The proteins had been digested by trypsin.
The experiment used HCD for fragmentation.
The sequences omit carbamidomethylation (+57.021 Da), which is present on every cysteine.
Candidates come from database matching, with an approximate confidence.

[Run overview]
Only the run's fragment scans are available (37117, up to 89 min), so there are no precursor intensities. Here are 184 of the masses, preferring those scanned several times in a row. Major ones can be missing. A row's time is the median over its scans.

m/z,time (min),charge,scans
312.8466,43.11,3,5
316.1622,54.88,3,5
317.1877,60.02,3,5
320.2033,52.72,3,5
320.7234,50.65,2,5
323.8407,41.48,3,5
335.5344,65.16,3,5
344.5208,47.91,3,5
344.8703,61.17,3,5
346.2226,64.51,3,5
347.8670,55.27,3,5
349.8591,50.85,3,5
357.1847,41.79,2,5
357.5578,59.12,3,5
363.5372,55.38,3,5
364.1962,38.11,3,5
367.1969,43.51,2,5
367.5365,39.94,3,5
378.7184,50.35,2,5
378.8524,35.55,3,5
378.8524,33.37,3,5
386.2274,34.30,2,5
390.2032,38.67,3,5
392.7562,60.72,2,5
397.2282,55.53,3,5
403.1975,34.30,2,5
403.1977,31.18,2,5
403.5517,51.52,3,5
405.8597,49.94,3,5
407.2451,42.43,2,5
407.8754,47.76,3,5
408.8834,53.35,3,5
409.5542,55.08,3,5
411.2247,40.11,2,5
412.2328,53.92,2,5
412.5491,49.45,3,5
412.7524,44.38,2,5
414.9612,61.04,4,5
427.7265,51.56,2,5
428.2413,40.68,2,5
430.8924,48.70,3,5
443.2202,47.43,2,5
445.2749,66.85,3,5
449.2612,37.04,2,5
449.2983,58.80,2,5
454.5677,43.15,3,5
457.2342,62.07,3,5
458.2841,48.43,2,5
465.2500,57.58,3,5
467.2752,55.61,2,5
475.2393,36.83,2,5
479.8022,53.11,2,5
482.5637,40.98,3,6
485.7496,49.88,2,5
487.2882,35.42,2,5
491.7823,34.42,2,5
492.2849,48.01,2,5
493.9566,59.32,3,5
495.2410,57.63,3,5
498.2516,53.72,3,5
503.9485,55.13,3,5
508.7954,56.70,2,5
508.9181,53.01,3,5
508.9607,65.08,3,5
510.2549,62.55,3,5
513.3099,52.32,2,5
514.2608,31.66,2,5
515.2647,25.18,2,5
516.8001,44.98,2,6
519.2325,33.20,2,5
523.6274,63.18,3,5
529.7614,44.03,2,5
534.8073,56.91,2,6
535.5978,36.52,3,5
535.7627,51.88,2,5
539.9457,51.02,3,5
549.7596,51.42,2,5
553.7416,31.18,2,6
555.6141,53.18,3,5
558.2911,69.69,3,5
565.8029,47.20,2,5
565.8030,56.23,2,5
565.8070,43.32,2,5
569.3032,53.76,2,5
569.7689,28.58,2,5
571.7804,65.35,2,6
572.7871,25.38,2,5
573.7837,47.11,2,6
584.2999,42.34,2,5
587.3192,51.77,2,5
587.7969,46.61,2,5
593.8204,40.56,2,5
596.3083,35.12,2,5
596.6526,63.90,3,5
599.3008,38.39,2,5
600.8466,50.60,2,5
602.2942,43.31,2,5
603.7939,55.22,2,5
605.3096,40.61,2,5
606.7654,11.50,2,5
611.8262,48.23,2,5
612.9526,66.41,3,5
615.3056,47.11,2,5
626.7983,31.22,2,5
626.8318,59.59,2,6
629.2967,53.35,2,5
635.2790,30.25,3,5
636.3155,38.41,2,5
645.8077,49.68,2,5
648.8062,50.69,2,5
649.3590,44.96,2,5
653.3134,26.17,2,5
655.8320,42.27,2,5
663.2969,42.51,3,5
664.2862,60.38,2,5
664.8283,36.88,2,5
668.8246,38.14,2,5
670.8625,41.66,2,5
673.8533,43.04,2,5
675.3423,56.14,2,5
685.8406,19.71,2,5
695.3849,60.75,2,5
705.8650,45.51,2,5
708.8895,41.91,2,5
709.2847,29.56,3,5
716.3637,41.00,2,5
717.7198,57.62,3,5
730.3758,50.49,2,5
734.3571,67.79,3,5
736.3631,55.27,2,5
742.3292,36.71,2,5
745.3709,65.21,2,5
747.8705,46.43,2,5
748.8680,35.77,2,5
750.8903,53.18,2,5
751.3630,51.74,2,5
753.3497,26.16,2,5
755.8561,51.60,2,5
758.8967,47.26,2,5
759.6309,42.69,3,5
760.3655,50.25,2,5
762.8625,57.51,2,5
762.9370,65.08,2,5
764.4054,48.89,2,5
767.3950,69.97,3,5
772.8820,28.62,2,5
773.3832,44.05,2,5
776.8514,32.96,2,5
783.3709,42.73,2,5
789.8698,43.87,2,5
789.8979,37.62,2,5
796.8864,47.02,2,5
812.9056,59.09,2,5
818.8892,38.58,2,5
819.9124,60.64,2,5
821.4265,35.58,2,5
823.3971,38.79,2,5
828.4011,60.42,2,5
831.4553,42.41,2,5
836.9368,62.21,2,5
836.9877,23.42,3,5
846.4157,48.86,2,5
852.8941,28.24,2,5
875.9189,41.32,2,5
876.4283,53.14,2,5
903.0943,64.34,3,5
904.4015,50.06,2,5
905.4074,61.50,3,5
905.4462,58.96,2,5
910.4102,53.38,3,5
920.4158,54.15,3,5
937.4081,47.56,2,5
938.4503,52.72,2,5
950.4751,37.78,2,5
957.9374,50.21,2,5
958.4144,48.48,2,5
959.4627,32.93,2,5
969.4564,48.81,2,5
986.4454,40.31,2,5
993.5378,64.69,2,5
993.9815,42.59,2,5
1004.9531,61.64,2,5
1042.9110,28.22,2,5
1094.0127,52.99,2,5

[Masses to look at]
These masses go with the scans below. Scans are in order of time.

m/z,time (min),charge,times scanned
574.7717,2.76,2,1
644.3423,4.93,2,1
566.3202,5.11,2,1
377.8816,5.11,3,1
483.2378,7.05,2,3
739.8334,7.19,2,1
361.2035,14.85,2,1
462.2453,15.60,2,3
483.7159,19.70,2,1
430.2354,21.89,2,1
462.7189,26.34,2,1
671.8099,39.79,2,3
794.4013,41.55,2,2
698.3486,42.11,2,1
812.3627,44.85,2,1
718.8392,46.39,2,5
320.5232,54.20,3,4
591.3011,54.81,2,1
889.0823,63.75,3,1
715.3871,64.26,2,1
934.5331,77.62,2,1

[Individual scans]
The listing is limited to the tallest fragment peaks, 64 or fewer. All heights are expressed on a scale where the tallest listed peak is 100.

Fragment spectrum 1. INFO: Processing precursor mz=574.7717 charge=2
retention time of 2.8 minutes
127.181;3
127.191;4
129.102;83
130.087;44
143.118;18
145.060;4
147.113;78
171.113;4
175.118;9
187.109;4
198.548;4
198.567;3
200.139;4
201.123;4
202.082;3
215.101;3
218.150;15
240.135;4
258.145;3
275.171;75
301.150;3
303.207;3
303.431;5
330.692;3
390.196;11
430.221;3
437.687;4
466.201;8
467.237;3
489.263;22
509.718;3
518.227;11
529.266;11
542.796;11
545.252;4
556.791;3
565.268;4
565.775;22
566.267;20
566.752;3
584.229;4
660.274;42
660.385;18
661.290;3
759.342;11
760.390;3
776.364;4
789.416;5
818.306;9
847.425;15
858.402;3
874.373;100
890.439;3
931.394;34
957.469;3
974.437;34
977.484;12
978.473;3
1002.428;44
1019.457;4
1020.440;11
Annotated peaks:
m/z 129.102: y_1-H2O
m/z 130.087: y_1-NH3
m/z 147.113: y_1
m/z 187.109: DV-CO internal
m/z 200.139: y_2-H2O
m/z 201.123: y_2-NH3
m/z 215.101: DV internal
m/z 218.150: y_2
m/z 258.145: y_3-NH3
m/z 275.171: y_3
m/z 390.196: y_4
m/z 430.221: b_3
m/z 437.687: b_7++
m/z 466.201: b_8++
m/z 489.263: y_5
m/z 509.718: y_9-NH3++
m/z 518.227: y_9++
m/z 545.252: b_4
m/z 565.775: prec-H2O++
m/z 566.267: prec-NH3++
m/z 660.274: b_5
m/z 759.342: b_6
m/z 858.402: y_8-NH3
m/z 874.373: b_7
m/z 931.394: b_8
m/z 974.437: a_9
m/z 1002.428: b_9
Candidate peptides:
#1 ICRDDVDGAK, high

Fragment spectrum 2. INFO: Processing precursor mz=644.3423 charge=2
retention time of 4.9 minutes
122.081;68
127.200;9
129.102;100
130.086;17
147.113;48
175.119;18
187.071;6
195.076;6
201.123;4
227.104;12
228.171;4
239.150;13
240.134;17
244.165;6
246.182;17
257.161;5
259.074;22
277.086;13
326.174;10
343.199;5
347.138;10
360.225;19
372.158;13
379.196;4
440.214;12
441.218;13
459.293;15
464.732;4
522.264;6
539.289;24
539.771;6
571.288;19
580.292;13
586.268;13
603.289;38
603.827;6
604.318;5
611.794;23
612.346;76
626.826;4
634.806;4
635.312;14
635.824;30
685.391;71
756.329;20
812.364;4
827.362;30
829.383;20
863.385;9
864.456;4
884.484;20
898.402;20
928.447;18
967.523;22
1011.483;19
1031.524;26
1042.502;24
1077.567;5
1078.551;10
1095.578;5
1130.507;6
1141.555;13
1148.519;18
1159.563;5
Annotated peaks:
m/z 129.102: y_1-H2O
m/z 130.086: y_1-NH3
m/z 147.113: y_1
m/z 227.104: PE internal
m/z 228.171: y_2-H2O
m/z 239.150: b_2-H2O
m/z 240.134: b_2-NH3
m/z 246.182: y_2
m/z 257.161: b_2
m/z 326.174: PEV internal
m/z 343.199: y_6++
m/z 347.138: QM(+15.99)A internal
m/z 360.225: y_3
m/z 440.214: PEVN internal
m/z 459.293: y_4
m/z 464.732: b_8++
m/z 571.288: b_10++
m/z 580.292: y_10++
m/z 586.268: b_5-NH3
m/z 603.289: b_5
m/z 635.824: prec-NH3++
m/z 685.391: y_6
m/z 812.364: b_7-NH3
m/z 829.383: b_7
m/z 864.456: b_8-CH4SO
m/z 884.484: y_8
m/z 928.447: b_8
m/z 967.523: y_9-CH4SO
m/z 1031.524: y_9
m/z 1042.502: b_9
m/z 1077.567: b_10-CH4SO
m/z 1095.578: y_10-CH4SO
m/z 1141.555: b_10
m/z 1159.563: y_10
Candidate peptides:
#1 KQM(+15.99)AQPEVNVK, high

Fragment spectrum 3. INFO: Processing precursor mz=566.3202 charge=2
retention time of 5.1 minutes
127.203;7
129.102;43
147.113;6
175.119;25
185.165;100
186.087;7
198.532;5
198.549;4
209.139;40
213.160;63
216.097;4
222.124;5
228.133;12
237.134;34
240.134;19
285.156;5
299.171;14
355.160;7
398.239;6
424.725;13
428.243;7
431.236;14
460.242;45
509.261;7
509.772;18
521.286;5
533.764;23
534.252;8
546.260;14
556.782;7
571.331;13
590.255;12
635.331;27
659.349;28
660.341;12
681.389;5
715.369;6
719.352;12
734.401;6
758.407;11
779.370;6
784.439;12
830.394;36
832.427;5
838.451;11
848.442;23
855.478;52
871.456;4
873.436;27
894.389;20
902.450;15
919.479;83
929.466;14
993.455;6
Annotated peaks:
m/z 175.119: y_1
m/z 185.165: a_2
m/z 186.087: AN internal
m/z 213.160: b_2
m/z 285.156: VAN internal
m/z 398.239: b_4
m/z 424.725: y_7++
m/z 428.243: y_8-CH4SO++
m/z 460.242: y_8++
m/z 509.772: y_9++
m/z 521.286: y_4
m/z 571.331: y_5-CH4SO
m/z 635.331: y_5
m/z 734.401: y_6
m/z 784.439: y_7-CH4SO
m/z 848.442: y_7
m/z 855.478: y_8-CH4SO
m/z 902.450: y_8-NH3
m/z 919.479: y_8
Candidate peptides:
#1 IVANVNAM(+15.99)KR, high

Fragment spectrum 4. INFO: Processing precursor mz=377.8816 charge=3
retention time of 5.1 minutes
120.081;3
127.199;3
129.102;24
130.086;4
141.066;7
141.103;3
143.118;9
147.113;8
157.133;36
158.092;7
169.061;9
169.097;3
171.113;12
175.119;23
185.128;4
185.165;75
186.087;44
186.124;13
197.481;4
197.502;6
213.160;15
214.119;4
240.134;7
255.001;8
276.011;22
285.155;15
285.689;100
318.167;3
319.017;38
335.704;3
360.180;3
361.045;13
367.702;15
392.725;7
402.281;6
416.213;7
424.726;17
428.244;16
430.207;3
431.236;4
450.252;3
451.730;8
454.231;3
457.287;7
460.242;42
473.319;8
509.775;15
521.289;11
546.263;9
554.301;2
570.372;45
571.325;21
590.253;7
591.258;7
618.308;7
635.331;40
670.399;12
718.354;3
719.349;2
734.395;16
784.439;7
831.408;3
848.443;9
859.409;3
The same neutral mass as scan 3, in a different charge state and at about the same time. Recurring here: scan 3's y_1, y_4, y_5, y_6, y_7, y_7++, y_8++ and y_9++.
Annotated peaks:
m/z 158.092: y_1-NH3
m/z 175.119: y_1
m/z 185.165: a_2
m/z 213.160: b_2
m/z 285.155: VAN internal
m/z 318.167: y_5++
m/z 335.704: y_6-CH4SO++
m/z 367.702: y_6++
m/z 392.725: y_7-CH4SO++
m/z 416.213: y_7-NH3++
m/z 424.726: y_7++
m/z 428.244: y_8-CH4SO++
m/z 450.252: y_3
m/z 451.730: y_8-NH3++
m/z 457.287: y_4-CH4SO
m/z 460.242: y_8++
m/z 509.775: y_9++
m/z 521.289: y_4
m/z 618.308: y_5-NH3
m/z 635.331: y_5
m/z 670.399: y_6-CH4SO
m/z 734.395: y_6
m/z 784.439: y_7-CH4SO
m/z 831.408: y_7-NH3
m/z 848.443: y_7
Candidate peptides:
#1 IVANVNAM(+15.99)KR, high

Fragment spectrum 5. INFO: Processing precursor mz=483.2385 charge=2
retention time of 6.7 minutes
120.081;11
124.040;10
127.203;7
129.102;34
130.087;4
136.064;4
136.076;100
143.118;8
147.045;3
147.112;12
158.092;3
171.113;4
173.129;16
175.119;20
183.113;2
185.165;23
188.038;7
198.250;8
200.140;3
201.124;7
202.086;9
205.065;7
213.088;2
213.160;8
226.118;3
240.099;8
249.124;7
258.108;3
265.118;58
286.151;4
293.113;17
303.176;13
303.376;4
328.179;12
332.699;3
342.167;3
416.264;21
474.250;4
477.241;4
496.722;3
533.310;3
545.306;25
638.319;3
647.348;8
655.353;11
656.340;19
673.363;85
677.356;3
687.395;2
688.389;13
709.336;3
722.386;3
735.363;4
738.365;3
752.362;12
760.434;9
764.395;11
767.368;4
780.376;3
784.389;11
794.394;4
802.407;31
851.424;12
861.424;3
Annotated peaks:
m/z 136.076: imm Y
m/z 158.092: y_1-NH3
m/z 175.119: y_1
m/z 240.099: EQ-H2O internal
m/z 258.108: EQ internal
m/z 265.118: a_2
m/z 286.151: y_2-NH3
m/z 293.113: b_2
m/z 303.176: y_2
m/z 328.179: y_5-H2O++
m/z 416.264: y_3
m/z 545.306: y_4
m/z 655.353: y_5-H2O
m/z 656.340: y_5-NH3
m/z 673.363: y_5
m/z 784.389: y_6-H2O
m/z 802.407: y_6
Candidate peptides:
#1 YEQELQR, high

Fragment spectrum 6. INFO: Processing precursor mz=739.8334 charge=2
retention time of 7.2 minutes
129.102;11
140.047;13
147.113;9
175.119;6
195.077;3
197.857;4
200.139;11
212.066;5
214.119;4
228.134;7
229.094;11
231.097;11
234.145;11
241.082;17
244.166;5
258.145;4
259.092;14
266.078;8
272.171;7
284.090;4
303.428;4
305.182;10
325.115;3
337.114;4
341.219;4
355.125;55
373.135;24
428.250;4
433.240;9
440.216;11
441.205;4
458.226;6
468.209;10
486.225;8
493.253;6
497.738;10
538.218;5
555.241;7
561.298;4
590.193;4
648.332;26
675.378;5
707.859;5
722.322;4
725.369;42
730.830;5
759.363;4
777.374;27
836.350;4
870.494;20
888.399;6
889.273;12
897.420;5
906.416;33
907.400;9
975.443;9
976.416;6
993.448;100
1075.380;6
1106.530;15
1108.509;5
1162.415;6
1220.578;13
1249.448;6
Annotated peaks:
m/z 129.102: y_1-H2O
m/z 147.113: y_1
m/z 200.139: NL-CO internal
m/z 228.134: NL internal
m/z 231.097: a_2
m/z 234.145: y_2
m/z 241.082: b_2-H2O
m/z 259.092: b_2
m/z 305.182: y_3
m/z 355.125: b_3-H2O
m/z 373.135: b_3
m/z 433.240: y_4
m/z 458.226: a_4
m/z 468.209: b_4-H2O
m/z 486.225: b_4
m/z 555.241: b_5-H2O
m/z 561.298: y_5
m/z 648.332: y_6
m/z 730.830: prec-H2O++
m/z 759.363: y_7-H2O
m/z 777.374: y_7
m/z 888.399: y_8-H2O
m/z 906.416: y_8
m/z 975.443: y_9-H2O
m/z 976.416: y_9-NH3
m/z 993.448: y_9
m/z 1106.530: y_10
m/z 1220.578: y_11
Candidate peptides:
#1 EENLSEESQQASK, high
Probably mixed in: SAVNNPGDPNNQPR/2 at m/z 740.35, with y_1 175.119, b_3 258.145, y_2 272.171, y_6 725.369, y_8 897.420, y_10 1108.509

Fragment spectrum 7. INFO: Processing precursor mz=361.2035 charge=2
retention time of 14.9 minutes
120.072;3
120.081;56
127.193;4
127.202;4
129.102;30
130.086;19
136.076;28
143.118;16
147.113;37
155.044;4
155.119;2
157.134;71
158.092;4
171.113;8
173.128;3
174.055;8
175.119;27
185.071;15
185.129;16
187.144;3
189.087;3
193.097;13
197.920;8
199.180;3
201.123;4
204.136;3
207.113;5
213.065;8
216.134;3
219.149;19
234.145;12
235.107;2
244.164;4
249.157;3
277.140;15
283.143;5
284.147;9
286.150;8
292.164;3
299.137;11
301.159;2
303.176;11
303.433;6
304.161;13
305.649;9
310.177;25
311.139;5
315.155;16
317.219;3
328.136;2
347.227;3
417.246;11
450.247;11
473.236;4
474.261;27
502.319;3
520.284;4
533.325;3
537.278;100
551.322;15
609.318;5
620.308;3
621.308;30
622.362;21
Annotated peaks: -
Candidate peptides: not identified

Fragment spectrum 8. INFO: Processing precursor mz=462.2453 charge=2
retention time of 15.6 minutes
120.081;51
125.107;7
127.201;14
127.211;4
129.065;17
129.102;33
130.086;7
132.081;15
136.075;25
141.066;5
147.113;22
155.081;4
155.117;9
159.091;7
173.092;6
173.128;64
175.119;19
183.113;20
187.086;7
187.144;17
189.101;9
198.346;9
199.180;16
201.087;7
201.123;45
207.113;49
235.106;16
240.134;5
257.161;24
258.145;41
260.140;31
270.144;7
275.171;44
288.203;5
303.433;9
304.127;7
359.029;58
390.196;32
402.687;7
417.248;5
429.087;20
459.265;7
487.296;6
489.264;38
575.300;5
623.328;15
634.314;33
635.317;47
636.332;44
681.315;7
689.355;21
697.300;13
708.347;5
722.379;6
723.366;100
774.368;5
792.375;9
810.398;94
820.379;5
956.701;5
Annotated peaks:
m/z 120.081: imm F
m/z 129.102: y_1-H2O
m/z 130.086: y_1-NH3
m/z 147.113: y_1
m/z 173.128: a_2
m/z 183.113: b_2-H2O
m/z 201.123: b_2
m/z 207.113: SF-CO internal
m/z 235.106: SF internal
m/z 257.161: y_2-H2O
m/z 258.145: y_2-NH3
m/z 270.144: b_3-H2O
m/z 275.171: y_2
m/z 390.196: y_3
m/z 489.264: y_4
m/z 636.332: y_5
m/z 723.366: y_6
m/z 810.398: y_7
Candidate peptides:
#1 LSSFVDQK, high

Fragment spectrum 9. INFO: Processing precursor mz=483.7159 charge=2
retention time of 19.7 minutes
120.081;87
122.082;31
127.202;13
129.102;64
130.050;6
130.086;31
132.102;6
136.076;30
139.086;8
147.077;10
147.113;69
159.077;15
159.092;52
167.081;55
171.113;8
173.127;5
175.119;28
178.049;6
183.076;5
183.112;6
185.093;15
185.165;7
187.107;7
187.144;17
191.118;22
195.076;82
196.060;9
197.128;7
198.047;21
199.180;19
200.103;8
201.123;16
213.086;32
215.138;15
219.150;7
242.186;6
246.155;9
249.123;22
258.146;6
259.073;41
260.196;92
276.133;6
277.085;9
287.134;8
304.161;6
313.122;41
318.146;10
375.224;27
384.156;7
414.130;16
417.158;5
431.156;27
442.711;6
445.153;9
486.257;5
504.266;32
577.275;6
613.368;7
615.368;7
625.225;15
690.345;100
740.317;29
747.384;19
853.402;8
Annotated peaks:
m/z 129.102: y_1-H2O
m/z 130.086: y_1-NH3
m/z 147.113: y_1
m/z 159.092: imm W
m/z 213.086: b_2-CH4SO
m/z 242.186: y_2-H2O
m/z 259.073: b_2-H2O
m/z 260.196: y_2
m/z 277.085: b_2
m/z 375.224: y_3
m/z 431.156: WED internal
m/z 445.153: b_3-H2O
m/z 486.257: y_4-H2O
m/z 504.266: y_4
m/z 690.345: y_5
Candidate peptides:
#1 EM(+15.99)WEDIK, high

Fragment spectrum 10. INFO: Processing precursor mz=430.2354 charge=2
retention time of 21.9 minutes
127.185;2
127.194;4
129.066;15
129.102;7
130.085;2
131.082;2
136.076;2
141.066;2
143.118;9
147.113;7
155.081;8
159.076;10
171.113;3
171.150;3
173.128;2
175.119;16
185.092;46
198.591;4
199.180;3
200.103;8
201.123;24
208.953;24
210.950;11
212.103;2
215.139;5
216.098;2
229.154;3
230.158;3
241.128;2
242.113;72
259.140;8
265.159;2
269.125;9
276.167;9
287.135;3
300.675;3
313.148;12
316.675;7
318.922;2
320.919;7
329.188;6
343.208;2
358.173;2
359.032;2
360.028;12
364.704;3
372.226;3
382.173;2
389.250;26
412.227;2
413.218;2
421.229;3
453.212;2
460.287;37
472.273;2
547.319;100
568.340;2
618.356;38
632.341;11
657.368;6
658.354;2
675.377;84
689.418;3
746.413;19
Annotated peaks:
m/z 129.066: AG internal
m/z 131.082: AS-CO internal
m/z 141.066: AS-H2O internal
m/z 159.076: AS internal
m/z 175.119: y_1
m/z 185.092: b_2
m/z 200.103: AGA internal
m/z 215.139: IT internal
m/z 216.098: GAS internal
m/z 242.113: b_3
m/z 259.140: y_2-NH3
m/z 265.159: y_5-H2O++
m/z 276.167: y_2
m/z 287.135: AGAS internal
m/z 300.675: y_6-H2O++
m/z 313.148: b_4
m/z 329.188: y_7-H2O++
m/z 364.704: y_8-H2O++
m/z 372.226: y_3-NH3
m/z 382.173: b_5-H2O
m/z 389.250: y_3
m/z 421.229: prec-H2O++
m/z 453.212: b_6-H2O
m/z 460.287: y_4
m/z 547.319: y_5
m/z 618.356: y_6
m/z 657.368: y_7-H2O
m/z 658.354: y_7-NH3
m/z 675.377: y_7
m/z 746.413: y_8
Candidate peptides:
#1 (+42.01)-AAGASAITR, high

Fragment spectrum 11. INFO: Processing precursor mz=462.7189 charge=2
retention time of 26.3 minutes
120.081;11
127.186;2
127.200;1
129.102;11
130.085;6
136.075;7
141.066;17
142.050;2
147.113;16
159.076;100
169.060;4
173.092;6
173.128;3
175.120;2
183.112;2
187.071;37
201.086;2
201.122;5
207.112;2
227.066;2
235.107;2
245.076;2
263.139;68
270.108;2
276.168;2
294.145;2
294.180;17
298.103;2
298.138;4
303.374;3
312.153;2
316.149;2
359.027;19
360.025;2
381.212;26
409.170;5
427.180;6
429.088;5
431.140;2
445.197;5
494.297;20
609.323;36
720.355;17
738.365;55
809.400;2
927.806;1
Annotated peaks:
m/z 120.081: imm F
m/z 129.102: y_1-H2O
m/z 130.085: y_1-NH3
m/z 147.113: y_1
m/z 159.076: a_2
m/z 169.060: b_2-H2O
m/z 173.092: AE-CO internal
m/z 173.128: LS-CO internal
m/z 183.112: LS-H2O internal
m/z 187.071: b_2
m/z 201.086: AE internal
m/z 201.122: LS internal
m/z 207.112: SF-CO internal
m/z 227.066: ED-H2O internal
m/z 235.107: SF internal
m/z 245.076: ED internal
m/z 276.168: y_2-H2O
m/z 294.180: y_2
m/z 298.103: b_3-H2O
m/z 298.138: DLS-H2O internal
m/z 316.149: DLS internal
m/z 381.212: y_3
m/z 431.140: b_4
m/z 494.297: y_4
m/z 609.323: y_5
m/z 720.355: y_6-H2O
m/z 738.365: y_6
m/z 809.400: y_7
Candidate peptides:
#1 DAEDLSFK, high

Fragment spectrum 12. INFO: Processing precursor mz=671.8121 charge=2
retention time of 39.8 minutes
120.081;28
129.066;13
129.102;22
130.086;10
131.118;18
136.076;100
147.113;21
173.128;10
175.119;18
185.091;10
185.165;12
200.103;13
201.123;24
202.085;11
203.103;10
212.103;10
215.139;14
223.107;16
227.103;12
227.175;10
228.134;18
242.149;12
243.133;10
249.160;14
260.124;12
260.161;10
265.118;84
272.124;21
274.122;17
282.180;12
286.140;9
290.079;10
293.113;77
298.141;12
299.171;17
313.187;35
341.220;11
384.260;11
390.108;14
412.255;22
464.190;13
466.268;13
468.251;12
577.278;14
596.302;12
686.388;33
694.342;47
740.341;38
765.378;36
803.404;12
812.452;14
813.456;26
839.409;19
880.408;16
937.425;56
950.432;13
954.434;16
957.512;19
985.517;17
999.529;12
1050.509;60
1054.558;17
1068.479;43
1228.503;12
Annotated peaks:
m/z 129.102: y_1-H2O
m/z 130.086: y_1-NH3
m/z 136.076: imm Y
m/z 147.113: y_1
m/z 201.123: y_2-NH3
m/z 265.118: a_2
m/z 286.140: LGD internal
m/z 293.113: b_2
m/z 298.141: APE internal
m/z 694.342: y_6
m/z 765.378: y_7
m/z 880.408: y_8
m/z 937.425: y_9
m/z 1050.509: y_10
Candidate peptides:
#1 YELGDAPEYSAK, high

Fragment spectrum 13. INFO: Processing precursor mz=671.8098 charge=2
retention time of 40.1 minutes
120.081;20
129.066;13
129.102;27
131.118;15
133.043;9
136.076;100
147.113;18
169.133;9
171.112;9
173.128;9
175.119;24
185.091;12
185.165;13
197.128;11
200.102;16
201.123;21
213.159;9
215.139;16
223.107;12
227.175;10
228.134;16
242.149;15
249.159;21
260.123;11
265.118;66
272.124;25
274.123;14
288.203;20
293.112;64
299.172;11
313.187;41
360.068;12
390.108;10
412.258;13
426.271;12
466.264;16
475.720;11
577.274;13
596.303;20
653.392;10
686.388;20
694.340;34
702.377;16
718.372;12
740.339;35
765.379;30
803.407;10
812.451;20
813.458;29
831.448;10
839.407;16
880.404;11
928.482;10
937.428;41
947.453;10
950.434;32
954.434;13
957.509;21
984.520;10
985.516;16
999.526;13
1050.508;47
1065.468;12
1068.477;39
Same precursor as scan 12 and at about the same time. The peaks in common include scan 12's b_2, y_1, y_6, y_7, y_8, y_9 and y_10.
Annotated peaks:
m/z 129.102: y_1-H2O
m/z 136.076: imm Y
m/z 147.113: y_1
m/z 201.123: y_2-NH3
m/z 265.118: a_2
m/z 293.112: b_2
m/z 694.340: y_6
m/z 765.379: y_7
m/z 880.404: y_8
m/z 937.428: y_9
m/z 1050.508: y_10
Candidate peptides:
#1 YELGDAPEYSAK, high

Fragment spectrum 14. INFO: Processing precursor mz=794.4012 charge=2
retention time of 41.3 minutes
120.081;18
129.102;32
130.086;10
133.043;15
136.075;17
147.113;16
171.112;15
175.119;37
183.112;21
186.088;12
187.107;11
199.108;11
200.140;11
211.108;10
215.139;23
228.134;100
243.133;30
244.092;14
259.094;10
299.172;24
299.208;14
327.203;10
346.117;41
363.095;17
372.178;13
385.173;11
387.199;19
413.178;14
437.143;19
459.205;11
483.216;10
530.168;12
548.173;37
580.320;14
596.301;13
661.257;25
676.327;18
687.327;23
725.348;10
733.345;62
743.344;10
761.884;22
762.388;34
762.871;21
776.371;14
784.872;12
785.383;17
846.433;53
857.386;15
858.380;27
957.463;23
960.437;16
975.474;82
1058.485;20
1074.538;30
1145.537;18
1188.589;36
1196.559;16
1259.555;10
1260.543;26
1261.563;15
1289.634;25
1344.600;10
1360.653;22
Annotated peaks:
m/z 171.112: LG internal
m/z 175.119: y_1
m/z 186.088: NA internal
m/z 199.108: TP internal
m/z 200.140: a_2
m/z 211.108: b_2-NH3
m/z 215.139: EL-CO internal
m/z 228.134: b_2
m/z 243.133: EL internal
m/z 299.172: b_3
m/z 387.199: y_3
m/z 596.301: b_6-NH3
m/z 676.327: y_6
m/z 725.348: b_7-NH3
m/z 733.345: y_7
m/z 846.433: y_8
m/z 957.463: y_9-H2O
m/z 975.474: y_9
m/z 1074.538: y_10
m/z 1188.589: y_11
m/z 1289.634: y_12
Candidate peptides:
#1 LNATNVELGTSTPDR, high

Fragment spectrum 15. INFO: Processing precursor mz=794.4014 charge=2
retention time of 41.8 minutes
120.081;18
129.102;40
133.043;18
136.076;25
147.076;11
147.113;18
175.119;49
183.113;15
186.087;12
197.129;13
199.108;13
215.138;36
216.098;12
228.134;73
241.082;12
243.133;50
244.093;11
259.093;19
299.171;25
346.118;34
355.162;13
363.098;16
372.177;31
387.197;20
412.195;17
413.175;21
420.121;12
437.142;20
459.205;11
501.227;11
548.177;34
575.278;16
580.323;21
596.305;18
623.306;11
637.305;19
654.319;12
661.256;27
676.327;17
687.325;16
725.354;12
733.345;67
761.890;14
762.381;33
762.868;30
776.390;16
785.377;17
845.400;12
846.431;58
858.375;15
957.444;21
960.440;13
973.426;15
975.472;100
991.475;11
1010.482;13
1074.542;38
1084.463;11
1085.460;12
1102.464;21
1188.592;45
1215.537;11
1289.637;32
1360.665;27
Same precursor as scan 14. Shared peaks include scan 14's y_3, y_6, y_7, y_8, y_9, y_10, y_11 and y_12.
Annotated peaks:
m/z 175.119: y_1
m/z 228.134: b_2
m/z 299.171: b_3
m/z 387.197: y_3
m/z 575.278: y_5
m/z 596.305: b_6-NH3
m/z 676.327: y_6
m/z 725.354: b_7-NH3
m/z 733.345: y_7
m/z 846.431: y_8
m/z 975.472: y_9
m/z 1074.542: y_10
m/z 1188.592: y_11
m/z 1289.637: y_12
m/z 1360.665: y_13
Candidate peptides:
#1 LNATNVELGTSTPDR, high

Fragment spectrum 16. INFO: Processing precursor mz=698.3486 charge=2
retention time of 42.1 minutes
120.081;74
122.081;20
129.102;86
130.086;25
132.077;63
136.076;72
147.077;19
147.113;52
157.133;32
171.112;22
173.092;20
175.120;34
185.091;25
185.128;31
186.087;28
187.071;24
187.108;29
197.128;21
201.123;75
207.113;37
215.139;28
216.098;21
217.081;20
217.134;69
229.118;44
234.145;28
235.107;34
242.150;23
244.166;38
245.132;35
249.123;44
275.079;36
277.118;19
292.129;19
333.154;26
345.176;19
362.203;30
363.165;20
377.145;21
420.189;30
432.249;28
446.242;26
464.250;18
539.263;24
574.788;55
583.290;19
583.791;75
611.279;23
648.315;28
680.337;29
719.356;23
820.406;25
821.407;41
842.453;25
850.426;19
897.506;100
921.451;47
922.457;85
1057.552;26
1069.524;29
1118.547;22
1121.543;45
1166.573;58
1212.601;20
Annotated peaks:
m/z 120.081: imm F
m/z 129.102: y_1-H2O
m/z 130.086: y_1-NH3
m/z 147.113: y_1
m/z 201.123: a_2
m/z 216.098: ASG internal
m/z 229.118: b_2
m/z 583.290: y_11++
m/z 583.791: y_11++ isotope
m/z 648.315: y_6
m/z 719.356: y_7
m/z 820.406: y_8
m/z 821.407: y_8 isotope
m/z 921.451: y_9
m/z 922.457: y_9 isotope
m/z 1118.547: b_11
Candidate peptides:
#1 VEPFTTASGEVEK as its M+2 isotope, high

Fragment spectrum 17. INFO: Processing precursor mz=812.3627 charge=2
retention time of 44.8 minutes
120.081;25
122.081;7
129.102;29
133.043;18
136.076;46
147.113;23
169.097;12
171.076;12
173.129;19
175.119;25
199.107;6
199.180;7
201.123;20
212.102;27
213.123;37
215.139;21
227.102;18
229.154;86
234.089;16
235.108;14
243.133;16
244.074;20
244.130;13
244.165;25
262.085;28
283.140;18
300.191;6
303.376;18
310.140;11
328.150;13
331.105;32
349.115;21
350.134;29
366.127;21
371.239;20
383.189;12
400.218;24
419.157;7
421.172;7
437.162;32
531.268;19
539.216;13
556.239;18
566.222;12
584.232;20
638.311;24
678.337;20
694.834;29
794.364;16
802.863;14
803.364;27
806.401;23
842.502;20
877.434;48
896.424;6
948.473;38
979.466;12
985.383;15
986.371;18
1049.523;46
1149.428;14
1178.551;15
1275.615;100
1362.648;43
Annotated peaks:
m/z 120.081: imm F
m/z 133.043: a_1
m/z 175.119: y_1
m/z 199.107: PE-CO internal
m/z 227.102: PE internal
m/z 234.089: a_2
m/z 244.074: b_2-H2O
m/z 244.130: TAA internal
m/z 262.085: b_2
m/z 310.140: PET-H2O internal
m/z 328.150: PET internal
m/z 331.105: b_3-H2O
m/z 349.115: b_3
m/z 371.239: y_3
m/z 531.268: y_4
m/z 638.311: y_11++
m/z 678.337: y_5
m/z 803.364: prec-H2O++
m/z 806.401: y_6
m/z 877.434: y_7
m/z 948.473: y_8
m/z 1049.523: y_9
m/z 1178.551: y_10
m/z 1275.615: y_11
m/z 1362.648: y_12
Candidate peptides:
#1 CTSPETAAQFCPVR, high

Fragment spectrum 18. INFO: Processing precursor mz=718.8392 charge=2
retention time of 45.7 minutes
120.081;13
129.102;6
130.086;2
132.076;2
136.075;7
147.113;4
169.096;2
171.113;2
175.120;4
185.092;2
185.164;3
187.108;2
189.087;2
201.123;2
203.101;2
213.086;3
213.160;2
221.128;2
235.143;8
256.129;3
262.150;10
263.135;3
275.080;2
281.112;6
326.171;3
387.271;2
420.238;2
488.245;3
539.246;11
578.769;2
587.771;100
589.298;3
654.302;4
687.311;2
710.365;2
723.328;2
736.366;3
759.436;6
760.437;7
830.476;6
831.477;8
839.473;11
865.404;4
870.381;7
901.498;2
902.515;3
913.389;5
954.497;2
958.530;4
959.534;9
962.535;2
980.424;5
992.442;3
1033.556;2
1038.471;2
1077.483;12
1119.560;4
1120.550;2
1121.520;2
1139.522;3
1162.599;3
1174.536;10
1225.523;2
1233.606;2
Annotated peaks:
m/z 120.081: imm F
m/z 136.075: imm Y
m/z 175.120: y_1
m/z 185.092: PD-CO internal
m/z 213.086: PD internal
m/z 235.143: a_2
m/z 262.150: y_2
m/z 263.135: b_2
m/z 488.245: y_4
m/z 539.246: y_9++
m/z 578.769: y_10-H2O++
m/z 587.771: y_10++
m/z 589.298: y_5
m/z 736.366: y_6
m/z 865.404: y_7
m/z 980.424: y_8
m/z 1077.483: y_9
m/z 1174.536: y_10
Candidate peptides:
#1 YVPPDEFTPESR, high
Probably mixed in: TTNCGAAGSIDIVR/2 at m/z 717.85, with b_2 203.101, y_3 387.271, y_7 759.436, y_8 830.476, y_10 958.530

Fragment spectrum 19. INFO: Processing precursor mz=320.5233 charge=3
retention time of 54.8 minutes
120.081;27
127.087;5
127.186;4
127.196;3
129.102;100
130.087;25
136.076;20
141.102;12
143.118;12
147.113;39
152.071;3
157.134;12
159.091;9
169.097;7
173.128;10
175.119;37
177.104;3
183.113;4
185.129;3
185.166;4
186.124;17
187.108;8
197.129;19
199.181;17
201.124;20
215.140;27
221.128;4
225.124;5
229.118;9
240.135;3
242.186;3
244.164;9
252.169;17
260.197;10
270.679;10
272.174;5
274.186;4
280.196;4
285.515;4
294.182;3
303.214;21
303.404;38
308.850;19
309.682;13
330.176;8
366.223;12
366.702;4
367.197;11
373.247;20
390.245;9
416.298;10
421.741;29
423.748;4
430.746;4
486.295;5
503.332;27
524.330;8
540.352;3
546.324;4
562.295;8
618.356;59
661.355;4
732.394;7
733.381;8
Annotated peaks:
m/z 175.119: y_1
m/z 199.181: a_2
m/z 252.169: y_4++
m/z 303.214: y_2
m/z 309.682: y_5++
m/z 367.197: y_6++
m/z 390.245: y_3
m/z 503.332: y_4
m/z 618.356: y_5
m/z 733.381: y_6
Candidate peptides:
#1 LIDDLSKR, fairly high

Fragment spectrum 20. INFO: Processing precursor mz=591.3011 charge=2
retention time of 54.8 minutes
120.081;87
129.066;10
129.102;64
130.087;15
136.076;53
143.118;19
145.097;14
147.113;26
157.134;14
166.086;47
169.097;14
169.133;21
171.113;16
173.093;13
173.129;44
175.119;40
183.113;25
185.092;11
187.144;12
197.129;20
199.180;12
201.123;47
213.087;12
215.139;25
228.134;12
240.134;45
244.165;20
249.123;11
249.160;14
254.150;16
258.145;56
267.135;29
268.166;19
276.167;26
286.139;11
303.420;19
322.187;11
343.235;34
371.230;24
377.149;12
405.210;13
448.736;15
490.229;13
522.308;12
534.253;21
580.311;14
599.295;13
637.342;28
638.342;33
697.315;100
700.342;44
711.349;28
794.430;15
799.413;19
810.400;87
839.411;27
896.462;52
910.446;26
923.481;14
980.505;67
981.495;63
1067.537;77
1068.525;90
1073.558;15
Annotated peaks:
m/z 120.081: imm F
m/z 136.076: imm Y
m/z 143.118: a_2
m/z 171.113: b_2
m/z 175.119: y_1
m/z 258.145: a_3
m/z 286.139: b_3
m/z 322.187: y_2
m/z 448.736: y_7++
m/z 599.295: y_4
m/z 700.342: y_5
m/z 799.413: y_6
m/z 896.462: y_7
Candidate peptides:
#1 IGDPVTYNFR, high
Probably mixed in: ISGLIYEETR/2 at m/z 590.82, with b_2 201.123, y_2 276.167, b_4 371.230, y_3 405.210, y_4 534.253, y_5 697.315, y_6 810.400, y_7 923.481, y_8 980.505, y_9 1067.537

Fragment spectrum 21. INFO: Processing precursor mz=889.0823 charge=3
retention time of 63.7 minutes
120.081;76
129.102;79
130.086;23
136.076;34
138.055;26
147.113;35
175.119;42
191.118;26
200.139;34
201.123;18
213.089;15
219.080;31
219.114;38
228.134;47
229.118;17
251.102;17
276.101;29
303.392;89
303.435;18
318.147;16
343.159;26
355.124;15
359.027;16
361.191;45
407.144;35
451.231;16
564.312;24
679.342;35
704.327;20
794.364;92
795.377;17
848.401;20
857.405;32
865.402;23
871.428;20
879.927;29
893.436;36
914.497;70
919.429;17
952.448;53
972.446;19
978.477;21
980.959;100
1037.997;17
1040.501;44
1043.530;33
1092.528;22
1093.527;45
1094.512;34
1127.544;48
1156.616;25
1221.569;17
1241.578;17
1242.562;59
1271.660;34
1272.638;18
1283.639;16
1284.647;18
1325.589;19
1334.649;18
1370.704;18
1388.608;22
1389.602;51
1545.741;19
Annotated peaks:
m/z 120.081: imm F
m/z 129.102: y_1-H2O
m/z 130.086: y_1-NH3
m/z 147.113: y_1
m/z 191.118: a_2
m/z 219.114: b_2
m/z 343.159: NLD internal
m/z 704.327: b_6
m/z 865.402: y_7
m/z 952.448: y_17++
m/z 972.446: y_18-NH3++
m/z 978.477: y_8
m/z 980.959: y_18++
m/z 1093.527: y_9
m/z 1094.512: y_20++
m/z 1545.741: y_14
Candidate peptides:
#1 FAEENLGPTCGPANLDLCSDEVKK as its M+1 isotope, fairly high

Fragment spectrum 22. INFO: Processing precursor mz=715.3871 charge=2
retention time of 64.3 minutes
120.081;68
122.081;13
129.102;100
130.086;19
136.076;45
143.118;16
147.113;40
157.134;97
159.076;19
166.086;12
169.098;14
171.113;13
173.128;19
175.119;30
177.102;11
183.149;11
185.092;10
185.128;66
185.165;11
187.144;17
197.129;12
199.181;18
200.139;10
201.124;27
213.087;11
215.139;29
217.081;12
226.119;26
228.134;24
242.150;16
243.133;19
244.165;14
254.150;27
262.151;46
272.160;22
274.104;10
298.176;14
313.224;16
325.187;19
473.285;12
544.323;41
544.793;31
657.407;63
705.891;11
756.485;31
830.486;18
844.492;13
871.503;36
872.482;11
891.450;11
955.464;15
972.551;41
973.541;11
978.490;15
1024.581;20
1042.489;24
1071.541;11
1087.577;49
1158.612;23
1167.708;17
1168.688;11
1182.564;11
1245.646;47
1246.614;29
Annotated peaks:
m/z 157.134: a_2
m/z 175.119: y_1
m/z 185.128: b_2
m/z 244.165: a_3
m/z 254.150: b_3-H2O
m/z 272.160: b_3
m/z 274.104: SAD internal
m/z 325.187: b_4-H2O
m/z 473.285: y_4
m/z 544.323: y_5
m/z 657.407: y_6
m/z 871.503: y_8
m/z 972.551: y_9
m/z 1071.541: b_11
m/z 1087.577: y_10
m/z 1158.612: y_11
m/z 1245.646: y_12
Candidate peptides:
#1 ALSADTDVIANALR, high

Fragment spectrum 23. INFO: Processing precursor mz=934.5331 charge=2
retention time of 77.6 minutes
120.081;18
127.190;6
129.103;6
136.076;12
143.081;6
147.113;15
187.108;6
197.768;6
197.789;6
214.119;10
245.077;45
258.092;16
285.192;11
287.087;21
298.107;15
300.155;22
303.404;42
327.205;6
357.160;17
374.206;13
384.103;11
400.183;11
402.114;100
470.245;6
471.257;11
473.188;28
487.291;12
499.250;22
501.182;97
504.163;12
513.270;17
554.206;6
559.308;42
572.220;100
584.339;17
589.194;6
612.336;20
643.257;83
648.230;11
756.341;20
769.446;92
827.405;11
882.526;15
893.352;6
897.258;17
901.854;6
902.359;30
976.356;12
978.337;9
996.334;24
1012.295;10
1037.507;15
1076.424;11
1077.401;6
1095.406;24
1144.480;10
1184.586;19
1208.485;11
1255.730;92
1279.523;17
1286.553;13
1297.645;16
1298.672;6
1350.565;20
Annotated peaks:
m/z 129.103: y_1-H2O
m/z 136.076: imm Y
m/z 147.113: y_1
m/z 214.119: VGG internal
m/z 300.155: b_3
m/z 374.206: PYL internal
m/z 487.291: PYLI internal
m/z 513.270: b_6
m/z 559.308: y_5
m/z 584.339: a_7
m/z 612.336: b_7
m/z 769.446: y_7
m/z 882.526: y_8
m/z 1255.730: y_11
Candidate peptides:
#1 IADVGGVPYLIPLPDLSK as its M+1 isotope, fairly high

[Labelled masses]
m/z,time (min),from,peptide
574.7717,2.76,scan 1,ICRDDVDGAK
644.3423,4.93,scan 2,KQM(+15.99)AQPEVNVK
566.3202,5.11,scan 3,IVANVNAM(+15.99)KR
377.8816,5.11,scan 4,IVANVNAM(+15.99)KR
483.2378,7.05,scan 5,YEQELQR
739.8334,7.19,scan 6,EENLSEESQQASK
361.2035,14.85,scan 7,unknown
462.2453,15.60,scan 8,LSSFVDQK
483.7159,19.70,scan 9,EM(+15.99)WEDIK
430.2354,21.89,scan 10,(+42.01)-AAGASAITR
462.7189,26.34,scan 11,DAEDLSFK
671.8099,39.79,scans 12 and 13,YELGDAPEYSAK
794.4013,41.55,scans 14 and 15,LNATNVELGTSTPDR
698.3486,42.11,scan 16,VEPFTTASGEVEK as its M+2 isotope
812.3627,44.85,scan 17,CTSPETAAQFCPVR
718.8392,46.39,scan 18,YVPPDEFTPESR
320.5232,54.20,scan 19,LIDDLSKR
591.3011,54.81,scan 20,IGDPVTYNFR
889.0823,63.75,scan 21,FAEENLGPTCGPANLDLCSDEVKK as its M+1 isotope
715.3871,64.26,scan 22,ALSADTDVIANALR
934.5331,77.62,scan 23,IADVGGVPYLIPLPDLSK as its M+1 isotope